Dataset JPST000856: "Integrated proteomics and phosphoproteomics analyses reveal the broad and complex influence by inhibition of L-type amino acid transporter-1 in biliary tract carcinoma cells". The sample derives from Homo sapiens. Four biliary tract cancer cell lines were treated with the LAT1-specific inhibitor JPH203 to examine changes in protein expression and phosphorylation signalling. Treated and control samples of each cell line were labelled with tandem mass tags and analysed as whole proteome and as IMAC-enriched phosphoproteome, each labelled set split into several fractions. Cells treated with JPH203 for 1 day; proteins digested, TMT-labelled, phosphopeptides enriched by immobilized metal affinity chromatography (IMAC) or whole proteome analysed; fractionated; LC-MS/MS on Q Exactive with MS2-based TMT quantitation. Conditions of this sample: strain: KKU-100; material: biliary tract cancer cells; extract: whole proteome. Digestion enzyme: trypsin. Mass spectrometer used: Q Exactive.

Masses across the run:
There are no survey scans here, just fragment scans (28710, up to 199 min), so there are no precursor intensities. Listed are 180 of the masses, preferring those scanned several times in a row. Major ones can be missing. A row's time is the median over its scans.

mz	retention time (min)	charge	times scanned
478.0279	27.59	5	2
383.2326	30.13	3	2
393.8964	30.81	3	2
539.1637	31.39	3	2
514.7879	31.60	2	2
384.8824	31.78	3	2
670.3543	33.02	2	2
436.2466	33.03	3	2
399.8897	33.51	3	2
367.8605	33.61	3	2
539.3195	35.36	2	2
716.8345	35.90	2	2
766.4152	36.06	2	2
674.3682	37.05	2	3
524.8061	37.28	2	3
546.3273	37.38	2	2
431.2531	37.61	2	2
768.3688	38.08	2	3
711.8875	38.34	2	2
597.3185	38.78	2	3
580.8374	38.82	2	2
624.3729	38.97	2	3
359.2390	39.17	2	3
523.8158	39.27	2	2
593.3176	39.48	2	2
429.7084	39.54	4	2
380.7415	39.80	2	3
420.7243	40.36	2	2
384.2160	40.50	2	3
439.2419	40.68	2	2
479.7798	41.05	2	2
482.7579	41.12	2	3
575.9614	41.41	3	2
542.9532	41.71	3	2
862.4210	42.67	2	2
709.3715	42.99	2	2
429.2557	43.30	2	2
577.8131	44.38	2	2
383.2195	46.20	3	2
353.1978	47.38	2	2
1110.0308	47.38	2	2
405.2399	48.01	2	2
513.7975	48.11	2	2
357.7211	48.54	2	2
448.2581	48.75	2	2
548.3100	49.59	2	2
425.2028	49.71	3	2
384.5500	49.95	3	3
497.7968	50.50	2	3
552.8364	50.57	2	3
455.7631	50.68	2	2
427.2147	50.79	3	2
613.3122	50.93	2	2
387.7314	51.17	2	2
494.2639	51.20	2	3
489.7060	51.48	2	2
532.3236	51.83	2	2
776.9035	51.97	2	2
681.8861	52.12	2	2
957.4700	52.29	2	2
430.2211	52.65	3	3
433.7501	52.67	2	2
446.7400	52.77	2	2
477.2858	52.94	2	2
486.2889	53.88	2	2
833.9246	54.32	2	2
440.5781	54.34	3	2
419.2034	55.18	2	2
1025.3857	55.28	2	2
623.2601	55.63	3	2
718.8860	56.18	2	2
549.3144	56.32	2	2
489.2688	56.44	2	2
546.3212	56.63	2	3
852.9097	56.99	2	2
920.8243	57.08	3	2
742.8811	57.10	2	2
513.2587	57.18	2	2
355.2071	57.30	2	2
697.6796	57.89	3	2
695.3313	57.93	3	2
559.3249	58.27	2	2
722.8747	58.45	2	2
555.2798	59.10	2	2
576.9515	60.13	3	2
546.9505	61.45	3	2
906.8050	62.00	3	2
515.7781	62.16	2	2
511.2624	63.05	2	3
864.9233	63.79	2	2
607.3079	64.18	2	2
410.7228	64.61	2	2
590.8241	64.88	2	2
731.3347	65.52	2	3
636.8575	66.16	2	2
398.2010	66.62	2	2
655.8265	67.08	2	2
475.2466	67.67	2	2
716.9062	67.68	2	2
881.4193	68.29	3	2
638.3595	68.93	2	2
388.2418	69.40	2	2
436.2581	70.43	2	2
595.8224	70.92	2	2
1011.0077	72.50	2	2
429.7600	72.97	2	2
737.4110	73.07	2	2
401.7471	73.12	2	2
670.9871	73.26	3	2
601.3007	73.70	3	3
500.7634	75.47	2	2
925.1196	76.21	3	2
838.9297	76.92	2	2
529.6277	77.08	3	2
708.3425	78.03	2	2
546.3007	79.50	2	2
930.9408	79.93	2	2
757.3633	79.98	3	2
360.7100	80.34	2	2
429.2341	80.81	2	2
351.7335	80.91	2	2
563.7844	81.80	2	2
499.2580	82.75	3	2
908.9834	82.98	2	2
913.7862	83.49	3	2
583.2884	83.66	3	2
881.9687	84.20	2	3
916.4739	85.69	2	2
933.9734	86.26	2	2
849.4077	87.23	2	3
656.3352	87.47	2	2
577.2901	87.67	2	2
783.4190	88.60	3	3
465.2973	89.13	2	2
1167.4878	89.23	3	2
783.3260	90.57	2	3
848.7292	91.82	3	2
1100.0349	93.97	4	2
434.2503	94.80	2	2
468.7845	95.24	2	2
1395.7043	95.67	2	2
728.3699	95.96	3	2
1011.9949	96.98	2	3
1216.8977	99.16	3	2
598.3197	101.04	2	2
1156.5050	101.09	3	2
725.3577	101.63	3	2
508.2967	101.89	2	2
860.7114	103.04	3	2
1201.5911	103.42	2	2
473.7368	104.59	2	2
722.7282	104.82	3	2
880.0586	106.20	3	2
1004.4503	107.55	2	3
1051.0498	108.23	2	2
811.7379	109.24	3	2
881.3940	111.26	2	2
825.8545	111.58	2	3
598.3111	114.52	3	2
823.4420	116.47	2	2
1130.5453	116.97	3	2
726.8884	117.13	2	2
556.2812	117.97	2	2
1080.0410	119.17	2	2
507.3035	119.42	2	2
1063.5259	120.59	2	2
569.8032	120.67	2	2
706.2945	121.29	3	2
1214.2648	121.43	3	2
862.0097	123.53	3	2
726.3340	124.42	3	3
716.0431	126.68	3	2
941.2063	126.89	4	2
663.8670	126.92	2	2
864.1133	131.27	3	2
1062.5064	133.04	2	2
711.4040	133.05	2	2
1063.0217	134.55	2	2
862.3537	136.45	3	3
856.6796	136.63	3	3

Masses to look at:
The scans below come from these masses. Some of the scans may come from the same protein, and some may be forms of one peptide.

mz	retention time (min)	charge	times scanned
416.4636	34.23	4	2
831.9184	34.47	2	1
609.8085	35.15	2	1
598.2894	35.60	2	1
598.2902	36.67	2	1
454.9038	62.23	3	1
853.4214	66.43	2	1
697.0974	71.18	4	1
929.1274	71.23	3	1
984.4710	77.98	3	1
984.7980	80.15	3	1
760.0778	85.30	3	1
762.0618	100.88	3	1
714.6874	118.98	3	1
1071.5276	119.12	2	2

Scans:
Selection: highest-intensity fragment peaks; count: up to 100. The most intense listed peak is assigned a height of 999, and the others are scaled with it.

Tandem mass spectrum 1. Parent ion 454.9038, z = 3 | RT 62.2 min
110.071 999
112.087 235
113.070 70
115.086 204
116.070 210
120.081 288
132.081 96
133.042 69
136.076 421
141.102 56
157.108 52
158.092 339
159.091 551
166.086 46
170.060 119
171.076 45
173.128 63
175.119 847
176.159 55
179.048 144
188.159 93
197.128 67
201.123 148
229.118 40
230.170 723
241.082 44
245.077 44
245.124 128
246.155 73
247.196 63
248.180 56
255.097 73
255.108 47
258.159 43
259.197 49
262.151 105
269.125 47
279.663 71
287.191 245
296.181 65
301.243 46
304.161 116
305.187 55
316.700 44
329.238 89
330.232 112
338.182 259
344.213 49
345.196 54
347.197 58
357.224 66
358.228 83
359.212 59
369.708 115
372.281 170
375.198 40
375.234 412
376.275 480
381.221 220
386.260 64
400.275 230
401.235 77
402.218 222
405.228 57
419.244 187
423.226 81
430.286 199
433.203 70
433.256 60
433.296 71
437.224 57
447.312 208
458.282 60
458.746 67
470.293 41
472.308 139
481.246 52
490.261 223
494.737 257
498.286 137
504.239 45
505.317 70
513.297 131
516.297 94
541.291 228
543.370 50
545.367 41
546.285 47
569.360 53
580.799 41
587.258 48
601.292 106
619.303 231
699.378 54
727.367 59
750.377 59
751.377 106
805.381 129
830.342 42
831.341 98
Fragment annotation: 175.119 y1 +R | 262.151 y2 +S | 375.234 y3 +L | 490.261 y4 +D | 619.303 y5 +E | 805.381 y6 +W | 481.246 y7 2+ +R | 287.191 b1 +[TMT6plex]-G | 402.218 b2 +D | 279.663 b3 2+ +R | 437.224 b5 2+ +WE | 494.737 b6 2+ +D | 157.108 y1-H2O | 158.092 y1-NH3 | 245.124 y2-NH3 | 357.224 y3-H2O | 601.292 y5-H2O | 541.291 b3-NH3 | 727.367 b4-NH3 | 259.197 a1 | 587.258 DRWE internal | 112.087 imm. R-NH3 | 159.091 imm. W | 230.170 whole tag
Top candidate: [TMT6plex]-GDRWEDLSR
Match confidence: 99%

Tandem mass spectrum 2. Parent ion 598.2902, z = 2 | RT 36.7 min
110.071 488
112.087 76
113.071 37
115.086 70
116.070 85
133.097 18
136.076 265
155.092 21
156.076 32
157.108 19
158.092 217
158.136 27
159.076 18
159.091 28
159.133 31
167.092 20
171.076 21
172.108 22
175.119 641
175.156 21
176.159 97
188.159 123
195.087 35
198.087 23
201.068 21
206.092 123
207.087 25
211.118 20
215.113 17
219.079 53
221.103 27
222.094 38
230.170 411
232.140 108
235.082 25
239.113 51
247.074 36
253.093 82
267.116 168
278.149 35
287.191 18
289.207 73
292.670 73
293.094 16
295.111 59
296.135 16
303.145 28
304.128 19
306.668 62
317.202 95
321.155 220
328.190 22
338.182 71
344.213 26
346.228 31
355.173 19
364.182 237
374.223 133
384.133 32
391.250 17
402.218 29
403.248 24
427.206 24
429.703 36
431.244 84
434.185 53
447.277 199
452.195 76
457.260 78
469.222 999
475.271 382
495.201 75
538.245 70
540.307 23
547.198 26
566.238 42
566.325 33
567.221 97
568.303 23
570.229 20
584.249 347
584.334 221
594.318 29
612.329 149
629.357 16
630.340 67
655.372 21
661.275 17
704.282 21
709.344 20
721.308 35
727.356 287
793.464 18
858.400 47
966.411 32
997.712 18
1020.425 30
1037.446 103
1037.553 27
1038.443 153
Fragment annotation: 175.119 y1 +R | 338.182 y2 +Y | 469.222 y3 +M | 584.249 y4 +N[Deamidated] | 721.308 y5 +H | 317.202 b1 +[TMT6plex]-S | 374.223 b2 +G | 475.271 b3 +T | 612.329 b4 +H | 306.668 b4 2+ | 727.356 b5 +N[Deamidated] | 364.182 b5 2+ | 858.400 b6 +M | 429.703 b6 2+ | 157.108 y1-H2O | 158.092 y1-NH3 | 321.155 y2-NH3 | 452.195 y3-NH3 | 566.238 y4-H2O | 567.221 y4-NH3 | 704.282 y5-NH3 | 457.260 b3-H2O | 594.318 b4-H2O | 709.344 b5-H2O | 355.173 b5-H2O 2+ | 289.207 a1 | 346.228 a2 | 447.277 a3 | 584.334 a4 | 159.076 GT internal | 211.118 TH-CO internal | 219.079 N[Deamidated]M-CO internal | 221.103 TH-H2O internal | 239.113 TH internal | 247.074 N[Deamidated]M internal | 253.093 HN[Deamidated] internal | 267.116 MY-CO internal | 295.111 MY internal | 296.135 GTH internal | 384.133 HN[Deamidated]M internal | 547.198 HN[Deamidated]MY internal | 110.071 imm. H | 112.087 imm. R-NH3 | 136.076 imm. Y | 230.170 whole tag
Top candidate: [TMT6plex]-SGTHN[Deamidated]MYR
Match confidence: 99%

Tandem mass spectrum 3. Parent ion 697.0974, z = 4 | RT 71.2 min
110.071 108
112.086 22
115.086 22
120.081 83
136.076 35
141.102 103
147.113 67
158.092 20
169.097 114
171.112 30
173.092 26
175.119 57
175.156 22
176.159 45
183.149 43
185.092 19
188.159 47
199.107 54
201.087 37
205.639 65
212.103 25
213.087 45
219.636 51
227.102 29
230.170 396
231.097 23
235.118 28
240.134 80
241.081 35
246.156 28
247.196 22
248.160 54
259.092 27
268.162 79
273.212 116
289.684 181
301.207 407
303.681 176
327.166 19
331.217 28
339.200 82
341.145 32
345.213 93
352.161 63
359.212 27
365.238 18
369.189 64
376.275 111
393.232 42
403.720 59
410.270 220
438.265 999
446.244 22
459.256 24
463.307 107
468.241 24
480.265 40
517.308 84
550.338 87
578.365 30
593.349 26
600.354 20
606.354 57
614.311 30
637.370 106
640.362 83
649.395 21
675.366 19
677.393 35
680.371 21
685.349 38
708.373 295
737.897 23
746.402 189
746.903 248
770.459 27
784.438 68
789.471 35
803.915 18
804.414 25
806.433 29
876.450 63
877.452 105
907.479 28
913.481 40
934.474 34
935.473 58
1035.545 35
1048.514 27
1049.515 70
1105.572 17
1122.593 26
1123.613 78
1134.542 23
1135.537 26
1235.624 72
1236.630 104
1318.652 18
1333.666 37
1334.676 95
Fragment annotation: 376.275 y1 +K[TMT6plex] | 463.307 y2 +S | 550.338 y3 +S | 637.370 y4 +S | 784.438 y5 +F | 913.481 y6 +E | 1123.613 y8 +PI | 640.362 y9 2+ +R | 746.402 y11 2+ +PD | 803.915 y12 2+ +D | 301.207 b1 +[TMT6plex]-A | 438.265 b2 +H | 219.636 b2 2+ | 268.162 b3 2+ +P | 606.354 b4 +A | 303.681 b4 2+ | 677.393 b5 +A | 339.200 b5 2+ | 806.433 b6 +E | 403.720 b6 2+ | 935.473 b7 +E | 468.241 b7 2+ | 517.308 b3-H2O | 273.212 a1 | 410.270 a2 | 649.395 a5 | 907.479 a7 | 141.102 PA-CO internal | 169.097 PA internal | 173.092 AE-CO internal | 185.092 DP-CO internal | 201.087 AE internal | 213.087 DP internal | 231.097 EE-CO internal | 235.118 HP internal | 240.134 PAA internal | 241.081 EE-H2O internal | 259.092 EE internal | 369.189 PDR internal | 110.071 imm. H | 112.086 imm. R-NH3 | 120.081 imm. F | 230.170 whole tag | 746.903 y11 2+ 13C | 804.414 y12 2+ 13C
Top candidate: [TMT6plex]-AHPAAEEEDDPDRPIEFSSSK[TMT6plex]
Match confidence: 99%

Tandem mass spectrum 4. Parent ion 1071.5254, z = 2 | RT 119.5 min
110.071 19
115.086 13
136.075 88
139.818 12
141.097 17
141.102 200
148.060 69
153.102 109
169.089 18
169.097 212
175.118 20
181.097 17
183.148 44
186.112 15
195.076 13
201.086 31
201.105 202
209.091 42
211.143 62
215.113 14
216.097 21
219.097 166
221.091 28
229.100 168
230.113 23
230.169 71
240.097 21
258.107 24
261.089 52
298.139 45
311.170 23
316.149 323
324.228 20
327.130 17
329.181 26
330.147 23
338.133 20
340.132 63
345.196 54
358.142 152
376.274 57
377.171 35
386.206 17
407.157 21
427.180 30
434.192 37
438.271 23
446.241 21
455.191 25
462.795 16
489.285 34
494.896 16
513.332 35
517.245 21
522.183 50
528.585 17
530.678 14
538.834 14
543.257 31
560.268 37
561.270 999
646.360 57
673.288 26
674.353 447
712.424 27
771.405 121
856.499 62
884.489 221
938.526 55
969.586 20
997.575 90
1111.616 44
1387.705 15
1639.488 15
Fragment annotation: 148.060 y1 +E | 219.097 y2 +A | 316.149 y3 +P | 673.288 y6 +PME | 345.196 b1 +[TMT6plex]-D | 446.241 b2 +T | 561.270 b3 +D | 674.353 b4 +I | 771.405 b5 +P | 884.489 b6 +L | 997.575 b7 +L | 1111.616 b8 +N | 201.086 y2-H2O | 298.139 y3-H2O | 427.180 y4-H2O | 543.257 b3-H2O | 646.360 a4 | 856.499 a6 | 141.102 PA-CO internal | 169.097 PA internal | 183.148 IP-CO internal | 201.105 PM-CO internal | 211.143 IP internal | 216.097 NT internal | 229.100 PM internal | 230.113 TQ internal | 240.097 QE-H2O internal | 258.107 QE internal | 261.089 ME internal | 311.170 LNT-H2O internal | 324.228 IPL internal | 329.181 LNT internal | 340.132 EPM-H2O internal | 358.142 EPM internal | 438.271 PLLN internal | 455.191 PMEP internal | 230.169 whole tag
Top candidate: [TMT6plex]-DTDIPLLNTQEPMEPAE
Match confidence: 99%

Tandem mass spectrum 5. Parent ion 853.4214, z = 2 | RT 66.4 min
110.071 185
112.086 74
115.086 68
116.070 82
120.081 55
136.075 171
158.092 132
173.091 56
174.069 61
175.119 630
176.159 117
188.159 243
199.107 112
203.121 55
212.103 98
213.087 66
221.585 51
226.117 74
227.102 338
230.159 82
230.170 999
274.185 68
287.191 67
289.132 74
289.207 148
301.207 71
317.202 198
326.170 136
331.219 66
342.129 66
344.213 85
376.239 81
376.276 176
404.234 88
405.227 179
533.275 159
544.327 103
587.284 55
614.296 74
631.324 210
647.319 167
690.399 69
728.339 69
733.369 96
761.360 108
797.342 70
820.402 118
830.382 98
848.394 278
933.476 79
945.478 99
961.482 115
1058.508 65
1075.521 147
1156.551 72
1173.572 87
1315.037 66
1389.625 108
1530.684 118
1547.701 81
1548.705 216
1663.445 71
Fragment annotation: 175.119 y1 +R | 405.227 y3 +VM | 631.324 y5 +PE | 945.478 y8 +SLN | 1173.572 y10 +NN | 587.284 y10 2+ | 317.202 b1 +[TMT6plex]-S | 404.234 b2 +S | 533.275 b3 +E | 647.319 b4 +N | 761.360 b5 +N | 848.394 b6 +S | 961.482 b7 +L | 1075.521 b8 +N | 158.092 y1-NH3 | 289.132 y2-NH3 | 614.296 y5-NH3 | 728.339 y6-NH3 | 1156.551 y10-NH3 | 830.382 b6-H2O | 289.207 a1 | 376.239 a2 | 733.369 a5 | 820.402 a6 | 933.476 a7 | 199.107 PE-CO internal | 212.103 NP internal | 227.102 PE internal | 326.170 PEV internal | 112.086 imm. R-NH3 | 230.170 whole tag
Top candidate: [TMT6plex]-SSENNSLNPEVMR
Match confidence: 99%

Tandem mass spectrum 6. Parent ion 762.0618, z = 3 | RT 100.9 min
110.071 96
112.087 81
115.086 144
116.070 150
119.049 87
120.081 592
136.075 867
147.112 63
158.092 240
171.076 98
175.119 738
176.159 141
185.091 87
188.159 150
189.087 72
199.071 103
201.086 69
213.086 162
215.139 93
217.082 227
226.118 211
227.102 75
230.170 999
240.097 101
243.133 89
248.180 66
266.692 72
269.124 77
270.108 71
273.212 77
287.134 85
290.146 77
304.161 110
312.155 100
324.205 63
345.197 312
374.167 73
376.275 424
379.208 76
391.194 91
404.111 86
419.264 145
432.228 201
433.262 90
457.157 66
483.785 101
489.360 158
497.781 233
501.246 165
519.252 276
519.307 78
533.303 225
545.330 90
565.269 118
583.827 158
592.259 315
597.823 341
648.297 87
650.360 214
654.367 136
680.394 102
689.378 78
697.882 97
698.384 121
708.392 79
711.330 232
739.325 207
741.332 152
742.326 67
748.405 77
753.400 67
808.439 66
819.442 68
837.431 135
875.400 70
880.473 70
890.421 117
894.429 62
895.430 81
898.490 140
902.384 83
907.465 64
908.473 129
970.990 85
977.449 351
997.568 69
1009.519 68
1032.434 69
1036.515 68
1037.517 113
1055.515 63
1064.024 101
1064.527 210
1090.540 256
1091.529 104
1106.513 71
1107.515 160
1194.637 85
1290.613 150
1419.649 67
Fragment annotation: 175.119 y1 +R | 304.161 y2 +E | 391.194 y3 +S | 519.252 y4 +Q | 648.297 y5 +E | 890.421 y7 +EL | 977.449 y8 +S | 1090.540 y9 +L | 1290.613 y11 +AE | 1419.649 y12 +E | 345.197 b1 +[TMT6plex]-D | 433.262 b3 2+ +K[TMT6plex]Y | 497.781 b4 2+ +E | 533.303 b5 2+ +A | 1194.637 b6 +E | 597.823 b6 2+ | 654.367 b7 2+ +L | 697.882 b8 2+ +S | 158.092 y1-NH3 | 287.134 y2-NH3 | 374.167 y3-NH3 | 501.246 y4-H2O | 753.400 b9-H2O 2+ | 112.087 imm. R-NH3 | 136.075 imm. Y | 230.170 whole tag | 698.384 b8 2+ 13C
Top candidate: [TMT6plex]-DK[TMT6plex]YEAELSELEQSER
Match confidence: 99%

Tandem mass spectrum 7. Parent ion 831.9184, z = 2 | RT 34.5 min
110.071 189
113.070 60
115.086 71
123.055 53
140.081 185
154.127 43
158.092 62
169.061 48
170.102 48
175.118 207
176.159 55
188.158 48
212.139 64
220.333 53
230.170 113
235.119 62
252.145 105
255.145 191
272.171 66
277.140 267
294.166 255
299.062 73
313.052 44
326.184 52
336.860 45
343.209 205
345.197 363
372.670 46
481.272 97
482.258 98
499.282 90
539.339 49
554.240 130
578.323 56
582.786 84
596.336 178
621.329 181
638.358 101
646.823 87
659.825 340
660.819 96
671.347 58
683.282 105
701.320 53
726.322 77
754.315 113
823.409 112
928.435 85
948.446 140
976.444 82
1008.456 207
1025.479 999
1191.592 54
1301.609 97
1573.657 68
Fragment annotation: 175.118 y1 +R | 272.171 y2 +P | 343.209 y3 +A | 671.347 y6 +AQE | 928.435 y8 +PC[Carbamidomethyl] | 1025.479 y9 +P | 659.825 y11 2+ +HR | 345.197 b1 +[TMT6plex]-D | 482.258 b2 +H | 638.358 b3 +R | 1191.592 b8 | 660.819 b9 2+ +E | 158.092 y1-NH3 | 255.145 y2-NH3 | 326.184 y3-NH3 | 1008.456 y9-NH3 | 582.786 y10-NH3 2+ | 1301.609 y11-NH3 | 621.329 b3-NH3 | 823.409 p-NH3 2+ | 294.166 HR internal | 554.240 PPC[Carbamidomethyl]AQ internal | 683.282 PPC[Carbamidomethyl]AQE internal | 110.071 imm. H | 230.170 whole tag
Top candidate: [TMT6plex]-DHRPPC[Carbamidomethyl]AQEAPR
Match confidence: 99%

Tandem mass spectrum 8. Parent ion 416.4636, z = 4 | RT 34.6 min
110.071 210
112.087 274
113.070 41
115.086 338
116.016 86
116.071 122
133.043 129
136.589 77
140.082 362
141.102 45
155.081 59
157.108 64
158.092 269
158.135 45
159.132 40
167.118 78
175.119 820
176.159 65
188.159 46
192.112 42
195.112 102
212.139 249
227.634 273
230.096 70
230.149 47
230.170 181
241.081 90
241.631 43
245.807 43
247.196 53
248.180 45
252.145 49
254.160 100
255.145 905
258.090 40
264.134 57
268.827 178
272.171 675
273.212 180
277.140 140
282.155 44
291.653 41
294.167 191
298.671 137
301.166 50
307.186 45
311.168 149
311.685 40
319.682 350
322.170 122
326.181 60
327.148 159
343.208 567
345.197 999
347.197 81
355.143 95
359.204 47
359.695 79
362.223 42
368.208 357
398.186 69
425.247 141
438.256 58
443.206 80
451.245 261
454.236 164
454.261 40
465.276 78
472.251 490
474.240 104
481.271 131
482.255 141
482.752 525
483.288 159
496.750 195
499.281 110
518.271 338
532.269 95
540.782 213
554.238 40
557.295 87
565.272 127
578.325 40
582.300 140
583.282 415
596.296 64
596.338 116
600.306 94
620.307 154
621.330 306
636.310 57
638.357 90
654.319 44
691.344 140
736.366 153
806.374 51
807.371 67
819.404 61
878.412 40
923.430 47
Same neutral mass as scan 7, in a different charge state and at about the same time. Shared peaks include that scan's b1, b2, b3, y1, y2 and y3.
Fragment annotation: 175.119 y1 +R | 272.171 y2 +P | 136.589 y2 2+ | 343.208 y3 +A | 472.251 y4 +E | 600.306 y5 +Q | 345.197 b1 +[TMT6plex]-D | 482.255 b2 +H | 241.631 b2 2+ | 638.357 b3 +R | 319.682 b3 2+ | 368.208 b4 2+ +P | 245.807 b4 3+ | 496.750 b6 2+ +PC[Carbamidomethyl] | 532.269 b7 2+ +A | 596.296 b8 2+ +Q | 157.108 y1-H2O | 158.092 y1-NH3 | 254.160 y2-H2O | 255.145 y2-NH3 | 326.181 y3-NH3 | 454.236 y4-H2O | 582.300 y5-H2O | 583.282 y5-NH3 | 291.653 y5-H2O 2+ | 654.319 y6-NH3 | 621.330 b3-NH3 | 311.168 b3-NH3 2+ | 359.204 b4-H2O 2+ | 359.695 b4-NH3 2+ | 454.261 a2 | 167.118 PP-CO internal | 195.112 PP internal | 230.096 PC[Carbamidomethyl]-CO internal | 258.090 PC[Carbamidomethyl] internal | 294.167 HR internal | 355.143 PPC[Carbamidomethyl] internal | 554.238 PPC[Carbamidomethyl]AQ internal | 110.071 imm. H | 112.087 imm. R-NH3 | 133.043 imm. C(cam) | 230.170 whole tag
Top candidate: [TMT6plex]-DHRPPC[Carbamidomethyl]AQEAPR
Match confidence: 99%

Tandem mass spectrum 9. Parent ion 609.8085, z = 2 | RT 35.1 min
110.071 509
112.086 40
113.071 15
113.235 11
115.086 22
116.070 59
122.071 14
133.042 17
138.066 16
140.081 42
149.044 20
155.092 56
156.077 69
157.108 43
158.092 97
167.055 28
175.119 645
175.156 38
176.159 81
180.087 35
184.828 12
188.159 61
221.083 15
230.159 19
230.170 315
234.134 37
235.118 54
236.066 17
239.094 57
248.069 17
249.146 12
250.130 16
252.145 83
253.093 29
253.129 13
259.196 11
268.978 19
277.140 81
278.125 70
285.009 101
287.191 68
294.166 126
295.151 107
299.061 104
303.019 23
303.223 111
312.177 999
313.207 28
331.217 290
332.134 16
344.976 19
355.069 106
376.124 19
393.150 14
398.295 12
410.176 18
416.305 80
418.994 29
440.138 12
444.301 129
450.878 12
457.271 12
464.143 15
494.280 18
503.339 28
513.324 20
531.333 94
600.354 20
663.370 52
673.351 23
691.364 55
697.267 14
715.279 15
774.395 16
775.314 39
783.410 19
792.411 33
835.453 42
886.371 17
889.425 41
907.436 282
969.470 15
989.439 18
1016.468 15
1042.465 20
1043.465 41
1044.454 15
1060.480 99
Fragment annotation: 175.119 y1 +R | 312.177 y2 +H | 775.314 y6 | 331.217 b1 +[TMT6plex]-T | 444.301 b2 +I | 531.333 b3 +S | 691.364 b4 +C[Carbamidomethyl] | 792.411 b5 +T | 907.436 b6 +D | 157.108 y1-H2O | 158.092 y1-NH3 | 294.166 y2-H2O | 295.151 y2-NH3 | 410.176 y3-NH3 | 513.324 b3-H2O | 673.351 b4-H2O | 774.395 b5-H2O | 889.425 b6-H2O | 303.223 a1 | 416.305 a2 | 503.339 a3 | 663.370 a4 | 248.069 SC[Carbamidomethyl] internal | 253.093 DH internal | 464.143 SC[Carbamidomethyl]TD internal | 110.071 imm. H | 112.086 imm. R-NH3 | 133.042 imm. C(cam) | 230.170 whole tag
Top candidate: [TMT6plex]-TISC[Carbamidomethyl]TDHR
Match confidence: 99%

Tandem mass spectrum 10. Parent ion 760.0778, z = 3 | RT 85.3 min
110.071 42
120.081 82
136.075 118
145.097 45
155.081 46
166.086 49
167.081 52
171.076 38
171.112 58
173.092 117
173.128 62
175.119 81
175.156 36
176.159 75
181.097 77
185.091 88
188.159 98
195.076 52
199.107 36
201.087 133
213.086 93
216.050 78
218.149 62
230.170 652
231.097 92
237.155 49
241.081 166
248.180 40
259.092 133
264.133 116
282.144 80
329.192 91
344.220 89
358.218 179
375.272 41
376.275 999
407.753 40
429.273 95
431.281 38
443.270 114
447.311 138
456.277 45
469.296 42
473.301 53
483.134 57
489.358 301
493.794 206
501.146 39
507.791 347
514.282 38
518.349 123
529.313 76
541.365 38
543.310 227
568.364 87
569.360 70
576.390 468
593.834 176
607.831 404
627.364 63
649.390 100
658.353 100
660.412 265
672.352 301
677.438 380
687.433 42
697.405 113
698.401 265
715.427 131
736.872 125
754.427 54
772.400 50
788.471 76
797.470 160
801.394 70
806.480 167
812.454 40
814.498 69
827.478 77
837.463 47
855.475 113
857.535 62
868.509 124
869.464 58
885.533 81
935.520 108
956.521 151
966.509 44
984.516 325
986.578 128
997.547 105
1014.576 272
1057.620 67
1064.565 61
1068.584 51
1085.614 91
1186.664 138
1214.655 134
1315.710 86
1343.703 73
Fragment annotation: 376.275 y1 +K[TMT6plex] | 489.358 y2 +I | 576.390 y3 +S | 677.438 y4 +T | 806.480 y5 +E | 935.520 y6 +E | 1064.565 y7 +E | 473.301 b2 +[TMT6plex]-SR | 237.155 b2 2+ | 715.427 b4 +LE | 358.218 b4 2+ | 814.498 b5 +V | 407.753 b5 2+ | 885.533 b6 +A | 443.270 b6 2+ | 1014.576 b7 +E | 507.791 b7 2+ | 1085.614 b8 +A | 543.310 b8 2+ | 1214.655 b9 +E | 607.831 b9 2+ | 1343.703 b10 +E | 672.352 b10 2+ | 736.872 b11 2+ +E | 801.394 b12 2+ +E | 660.412 y4-NH3 | 788.471 y5-H2O | 456.277 b2-NH3 | 569.360 b3-NH3 | 698.401 b4-NH3 | 797.470 b5-NH3 | 868.509 b6-NH3 | 997.547 b7-NH3 | 1068.584 b8-NH3 | 687.433 a4 | 857.535 a6 | 986.578 a7 | 1057.620 a8 | 1186.664 a9 | 1315.710 a10 | 171.112 VA internal | 173.092 AE-CO internal | 201.087 AE internal | 213.086 ET-H2O internal | 231.097 ET internal | 241.081 EE-H2O internal | 259.092 EE internal | 230.170 whole tag
Top candidate: [TMT6plex]-SRLEVAEAEEEETSIK[TMT6plex]
Match confidence: 99%

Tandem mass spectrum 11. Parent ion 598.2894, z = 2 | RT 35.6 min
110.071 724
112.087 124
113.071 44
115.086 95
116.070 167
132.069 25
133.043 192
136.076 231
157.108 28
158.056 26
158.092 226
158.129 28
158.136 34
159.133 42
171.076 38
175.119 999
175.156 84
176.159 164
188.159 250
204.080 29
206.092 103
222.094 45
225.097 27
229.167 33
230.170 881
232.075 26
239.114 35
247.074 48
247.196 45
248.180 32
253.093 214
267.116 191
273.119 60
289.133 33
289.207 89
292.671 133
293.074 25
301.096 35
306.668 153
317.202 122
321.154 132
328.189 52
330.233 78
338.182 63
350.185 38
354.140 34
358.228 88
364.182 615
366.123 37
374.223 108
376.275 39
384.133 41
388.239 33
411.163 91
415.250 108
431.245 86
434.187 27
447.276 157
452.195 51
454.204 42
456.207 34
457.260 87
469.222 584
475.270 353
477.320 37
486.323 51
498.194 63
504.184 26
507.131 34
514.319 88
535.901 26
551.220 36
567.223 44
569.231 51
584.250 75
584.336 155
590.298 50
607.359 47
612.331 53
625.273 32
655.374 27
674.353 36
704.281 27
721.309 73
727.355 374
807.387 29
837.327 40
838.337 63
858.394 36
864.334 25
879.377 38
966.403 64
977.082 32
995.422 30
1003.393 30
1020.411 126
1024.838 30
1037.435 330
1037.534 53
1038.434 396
The same precursor as scan 2. The peaks in common include that scan's b5, b5 2+, b6, y1, y2, y3, y4 and y5.
Fragment annotation: 175.119 y1 +R | 338.182 y2 +Y | 469.222 y3 +M | 584.250 y4 +N[Deamidated] | 721.309 y5 +H | 879.377 y7 +GT | 317.202 b1 +[TMT6plex]-S | 374.223 b2 +G | 475.270 b3 +T | 612.331 b4 +H | 306.668 b4 2+ | 727.355 b5 +N[Deamidated] | 364.182 b5 2+ | 858.394 b6 +M | 157.108 y1-H2O | 158.092 y1-NH3 | 321.154 y2-NH3 | 452.195 y3-NH3 | 567.223 y4-NH3 | 704.281 y5-NH3 | 457.260 b3-H2O | 289.207 a1 | 447.276 a3 | 584.336 a4 | 225.097 HN[Deamidated]-CO internal | 239.114 TH internal | 247.074 N[Deamidated]M internal | 253.093 HN[Deamidated] internal | 354.140 THN[Deamidated] internal | 384.133 HN[Deamidated]M internal | 411.163 GTHN[Deamidated] internal | 110.071 imm. H | 112.087 imm. R-NH3 | 136.076 imm. Y | 230.170 whole tag
Top candidate: [TMT6plex]-SGTHN[Deamidated]MYR
Match confidence: 99%

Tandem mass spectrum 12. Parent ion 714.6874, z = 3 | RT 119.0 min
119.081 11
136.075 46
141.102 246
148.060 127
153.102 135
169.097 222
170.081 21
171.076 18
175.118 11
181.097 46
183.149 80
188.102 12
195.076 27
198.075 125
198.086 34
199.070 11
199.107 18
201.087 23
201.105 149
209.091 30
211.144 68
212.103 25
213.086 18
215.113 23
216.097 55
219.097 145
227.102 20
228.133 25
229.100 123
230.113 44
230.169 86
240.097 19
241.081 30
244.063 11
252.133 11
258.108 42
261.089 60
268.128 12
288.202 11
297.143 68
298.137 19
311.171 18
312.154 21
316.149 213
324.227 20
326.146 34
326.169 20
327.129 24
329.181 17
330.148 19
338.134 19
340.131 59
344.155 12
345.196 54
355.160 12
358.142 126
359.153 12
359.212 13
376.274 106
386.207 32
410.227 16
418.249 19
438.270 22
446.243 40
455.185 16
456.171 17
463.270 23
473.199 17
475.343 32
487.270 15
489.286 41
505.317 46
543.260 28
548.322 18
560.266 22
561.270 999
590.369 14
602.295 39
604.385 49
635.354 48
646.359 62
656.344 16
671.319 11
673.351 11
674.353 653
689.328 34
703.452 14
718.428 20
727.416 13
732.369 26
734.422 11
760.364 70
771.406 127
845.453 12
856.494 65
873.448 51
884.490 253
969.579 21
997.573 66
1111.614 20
Same neutral mass as scan 4, at another charge. The peaks in common include that scan's b4, b5, b6, b7, b8, y1, y2 and y3.
Fragment annotation: 148.060 y1 +E | 219.097 y2 +A | 316.149 y3 +P | 345.196 b1 +[TMT6plex]-D | 446.243 b2 +T | 561.270 b3 +D | 674.353 b4 +I | 771.406 b5 +P | 884.490 b6 +L | 997.573 b7 +L | 1111.614 b8 +N | 201.087 y2-H2O | 298.137 y3-H2O | 543.260 b3-H2O | 656.344 b4-H2O | 418.249 a2 | 646.359 a4 | 856.494 a6 | 969.579 a7 | 141.102 PA-CO internal | 169.097 PA internal | 183.149 IP-CO internal | 188.102 NT-CO internal | 198.086 NT-H2O internal | 199.107 EP-CO internal | 201.105 PM-CO internal | 209.091 EP-H2O internal | 211.144 IP internal | 212.103 TQ-H2O internal | 216.097 NT internal | 227.102 EP internal | 228.133 LN internal | 229.100 PM internal | 230.113 TQ internal | 240.097 QE-H2O internal | 258.108 QE internal | 261.089 ME internal | 311.171 LNT-H2O internal | 324.227 IPL internal | 326.146 NTQ-H2O internal | 326.169 DIP internal | 329.181 LNT internal | 340.131 EPM-H2O internal | 344.155 NTQ internal | 355.160 QEP internal | 358.142 EPM internal | 359.153 TQE internal | 438.270 PLLN internal | 473.199 NTQE internal | 230.169 whole tag
Top candidate: [TMT6plex]-DTDIPLLNTQEPMEPAE
Match confidence: 99%

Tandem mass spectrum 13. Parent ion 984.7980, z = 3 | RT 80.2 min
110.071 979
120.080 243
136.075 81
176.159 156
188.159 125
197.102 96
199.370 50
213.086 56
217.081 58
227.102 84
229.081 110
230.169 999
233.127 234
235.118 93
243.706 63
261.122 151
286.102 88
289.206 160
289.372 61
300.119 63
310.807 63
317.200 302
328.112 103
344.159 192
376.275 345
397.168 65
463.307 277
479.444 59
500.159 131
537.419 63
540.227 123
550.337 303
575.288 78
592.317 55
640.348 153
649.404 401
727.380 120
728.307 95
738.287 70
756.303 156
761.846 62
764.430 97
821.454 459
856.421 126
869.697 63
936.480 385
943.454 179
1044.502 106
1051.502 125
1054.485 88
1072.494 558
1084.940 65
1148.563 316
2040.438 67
Fragment annotation: 376.275 y1 +K[TMT6plex] | 463.307 y2 +S | 550.337 y3 +S | 649.404 y4 +V | 764.430 y5 +D | 821.454 y6 +G | 936.480 y7 +N[Deamidated] | 1051.502 y8 +N[Deamidated] | 1148.563 y9 +P | 317.200 b1 +[TMT6plex]-S | 640.348 b4 +PPE | 727.380 b5 +S | 856.421 b6 +E | 943.454 b7 +S | 1072.494 b8 +E | 1054.485 b8-H2O | 289.206 a1 | 1044.502 a8 | 213.086 PN[Deamidated] internal | 217.081 ES internal | 227.102 PE internal | 233.127 PY-CO internal | 235.118 HP internal | 261.122 PY internal | 328.112 PN[Deamidated]N[Deamidated] internal | 500.159 PN[Deamidated]N[Deamidated]GD internal | 540.227 PPESE internal | 110.071 imm. H | 120.080 imm. F | 136.075 imm. Y | 230.169 whole tag
Top candidate: [TMT6plex]-SPPESESEPYTFSHPN[Deamidated]N[Deamidated]GDVSSK[TMT6plex]
Match confidence: 99%

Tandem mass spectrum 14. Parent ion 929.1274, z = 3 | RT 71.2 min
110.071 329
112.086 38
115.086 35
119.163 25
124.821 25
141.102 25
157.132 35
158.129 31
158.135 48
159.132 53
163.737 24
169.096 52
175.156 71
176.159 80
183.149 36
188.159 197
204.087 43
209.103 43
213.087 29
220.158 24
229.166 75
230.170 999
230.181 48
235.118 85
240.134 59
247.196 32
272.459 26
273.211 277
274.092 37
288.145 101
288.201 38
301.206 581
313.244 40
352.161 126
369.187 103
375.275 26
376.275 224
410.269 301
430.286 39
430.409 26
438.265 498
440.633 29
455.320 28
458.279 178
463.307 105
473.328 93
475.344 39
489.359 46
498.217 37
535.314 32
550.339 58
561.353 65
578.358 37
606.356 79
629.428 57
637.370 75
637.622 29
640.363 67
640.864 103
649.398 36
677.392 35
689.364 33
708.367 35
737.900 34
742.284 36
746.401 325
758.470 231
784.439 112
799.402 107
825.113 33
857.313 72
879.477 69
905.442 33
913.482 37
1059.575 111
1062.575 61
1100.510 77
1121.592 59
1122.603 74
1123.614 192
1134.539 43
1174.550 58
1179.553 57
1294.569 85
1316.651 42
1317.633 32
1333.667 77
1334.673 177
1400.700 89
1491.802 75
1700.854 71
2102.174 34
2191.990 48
Same neutral mass as scan 3, at another charge and at about the same time. The peaks in common include that scan's y2, y3, y4, y5, y6, y8, y9 2+ and y11 2+.
Fragment annotation: 376.275 y1 +K[TMT6plex] | 463.307 y2 +S | 550.339 y3 +S | 637.370 y4 +S | 784.439 y5 +F | 913.482 y6 +E | 1123.614 y8 +PI | 640.363 y9 2+ +R | 1491.802 y11 +PD | 746.401 y11 2+ | 1174.550 y19 2+ | 301.206 b1 +[TMT6plex]-A | 438.265 b2 +H | 535.314 b3 +P | 606.356 b4 +A | 677.392 b5 +A | 1179.553 b9 | 1294.569 b10 +D | 689.364 y10-NH3 2+ | 273.211 a1 | 410.269 a2 | 578.358 a4 | 649.398 a5 | 141.102 PA-CO internal | 169.096 PA internal | 213.087 DP internal | 235.118 HP internal | 240.134 PAA internal | 369.187 PDR internal | 498.217 PAAEE internal | 708.367 PDRPIE internal | 110.071 imm. H | 112.086 imm. R-NH3 | 230.170 whole tag | 640.864 y9 2+ 13C
Top candidate: [TMT6plex]-AHPAAEEEDDPDRPIEFSSSK[TMT6plex]
Match confidence: 99%

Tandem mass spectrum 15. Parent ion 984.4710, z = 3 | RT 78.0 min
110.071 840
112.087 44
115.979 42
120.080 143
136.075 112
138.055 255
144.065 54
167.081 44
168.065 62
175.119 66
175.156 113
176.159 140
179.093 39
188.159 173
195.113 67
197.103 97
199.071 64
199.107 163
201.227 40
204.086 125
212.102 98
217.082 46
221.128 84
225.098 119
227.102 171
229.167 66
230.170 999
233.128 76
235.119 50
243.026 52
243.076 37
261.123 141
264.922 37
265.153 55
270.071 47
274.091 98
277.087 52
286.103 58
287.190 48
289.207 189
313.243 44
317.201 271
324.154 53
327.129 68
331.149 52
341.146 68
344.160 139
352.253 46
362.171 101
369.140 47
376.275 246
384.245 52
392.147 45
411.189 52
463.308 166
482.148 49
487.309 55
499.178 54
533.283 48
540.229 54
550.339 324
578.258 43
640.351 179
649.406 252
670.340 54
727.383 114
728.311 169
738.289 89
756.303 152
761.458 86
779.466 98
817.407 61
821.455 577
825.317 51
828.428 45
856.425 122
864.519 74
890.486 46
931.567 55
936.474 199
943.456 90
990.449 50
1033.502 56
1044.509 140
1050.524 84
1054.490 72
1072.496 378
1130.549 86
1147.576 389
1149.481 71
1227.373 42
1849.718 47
Compared with scan 13, the neutral mass is about 0.98 Da lighter. The peaks in common include scan 13's b7, b8, y1, y2, y3, y4, y6 and y7. Moved by the same mass: scan 13's y8 to 1050.524, y9 to 1147.576.
Fragment annotation: 376.275 y1 +K[TMT6plex] | 463.308 y2 +S | 550.339 y3 +S | 649.406 y4 +V | 821.455 y6 +GD | 936.474 y7 +N[Deamidated] | 1050.524 y8 +N | 1147.576 y9 +P | 317.201 b1 +[TMT6plex]-S | 640.351 b4 +PPE | 727.383 b5 +S | 856.425 b6 +E | 943.456 b7 +S | 1072.496 b8 +E | 1033.502 y8-NH3 | 1130.549 y9-NH3 | 1054.490 b8-H2O | 289.207 a1 | 828.428 a6 | 1044.509 a8 | 195.113 PP internal | 197.103 SH-CO internal | 199.071 ES-H2O internal | 199.107 PE-CO internal | 212.102 PN internal | 217.082 ES internal | 225.098 SH internal | 227.102 PE internal | 233.128 PY-CO internal | 235.119 HP internal | 261.123 PY internal | 324.154 PPE internal | 327.129 PNN[Deamidated] internal | 344.160 PYT-H2O internal | 362.171 PYT internal | 411.189 PPES internal | 499.178 PNN[Deamidated]GD internal | 540.229 PPESE internal | 110.071 imm. H | 120.080 imm. F | 136.075 imm. Y | 230.170 whole tag
Top candidate: [TMT6plex]-SPPESESEPYTFSHPNN[Deamidated]GDVSSK[TMT6plex]
Match confidence: 99%

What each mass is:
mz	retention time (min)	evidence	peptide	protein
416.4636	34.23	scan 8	[TMT6plex]-DHRPPC[Carbamidomethyl]AQEAPR	SQSTM1
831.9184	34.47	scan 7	[TMT6plex]-DHRPPC[Carbamidomethyl]AQEAPR	SQSTM1
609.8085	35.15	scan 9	[TMT6plex]-TISC[Carbamidomethyl]TDHR	CDCP1
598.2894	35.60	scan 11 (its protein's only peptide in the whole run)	[TMT6plex]-SGTHN[Deamidated]MYR	RPL18A (rests on one peptide)
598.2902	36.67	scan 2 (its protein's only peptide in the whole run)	[TMT6plex]-SGTHN[Deamidated]MYR	RPL18A (rests on one peptide)
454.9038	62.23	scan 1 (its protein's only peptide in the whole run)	[TMT6plex]-GDRWEDLSR	EIF2B3 (rests on one peptide)
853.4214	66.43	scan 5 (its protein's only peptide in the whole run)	[TMT6plex]-SSENNSLNPEVMR	CDYL (or a close relative) (rests on one peptide)
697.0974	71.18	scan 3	[TMT6plex]-AHPAAEEEDDPDRPIEFSSSK[TMT6plex]	UQCC4
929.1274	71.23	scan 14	[TMT6plex]-AHPAAEEEDDPDRPIEFSSSK[TMT6plex]	UQCC4
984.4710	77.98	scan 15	[TMT6plex]-SPPESESEPYTFSHPNN[Deamidated]GDVSSK[TMT6plex]	CDCP1
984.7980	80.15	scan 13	[TMT6plex]-SPPESESEPYTFSHPN[Deamidated]N[Deamidated]GDVSSK[TMT6plex]	CDCP1
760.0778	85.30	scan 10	[TMT6plex]-SRLEVAEAEEEETSIK[TMT6plex]	WDR46
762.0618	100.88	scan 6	[TMT6plex]-DK[TMT6plex]YEAELSELEQSER	CEP131
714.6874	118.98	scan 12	[TMT6plex]-DTDIPLLNTQEPMEPAE	CDCP1
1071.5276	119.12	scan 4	[TMT6plex]-DTDIPLLNTQEPMEPAE	CDCP1

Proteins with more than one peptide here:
- Scans 4, 9, 12, 13 and 15: 3 peptides of CUB domain-containing protein 1 (CDCP1, Q9H5V8). These scans cover residues 414-421 and 797-836 of its 836 residues.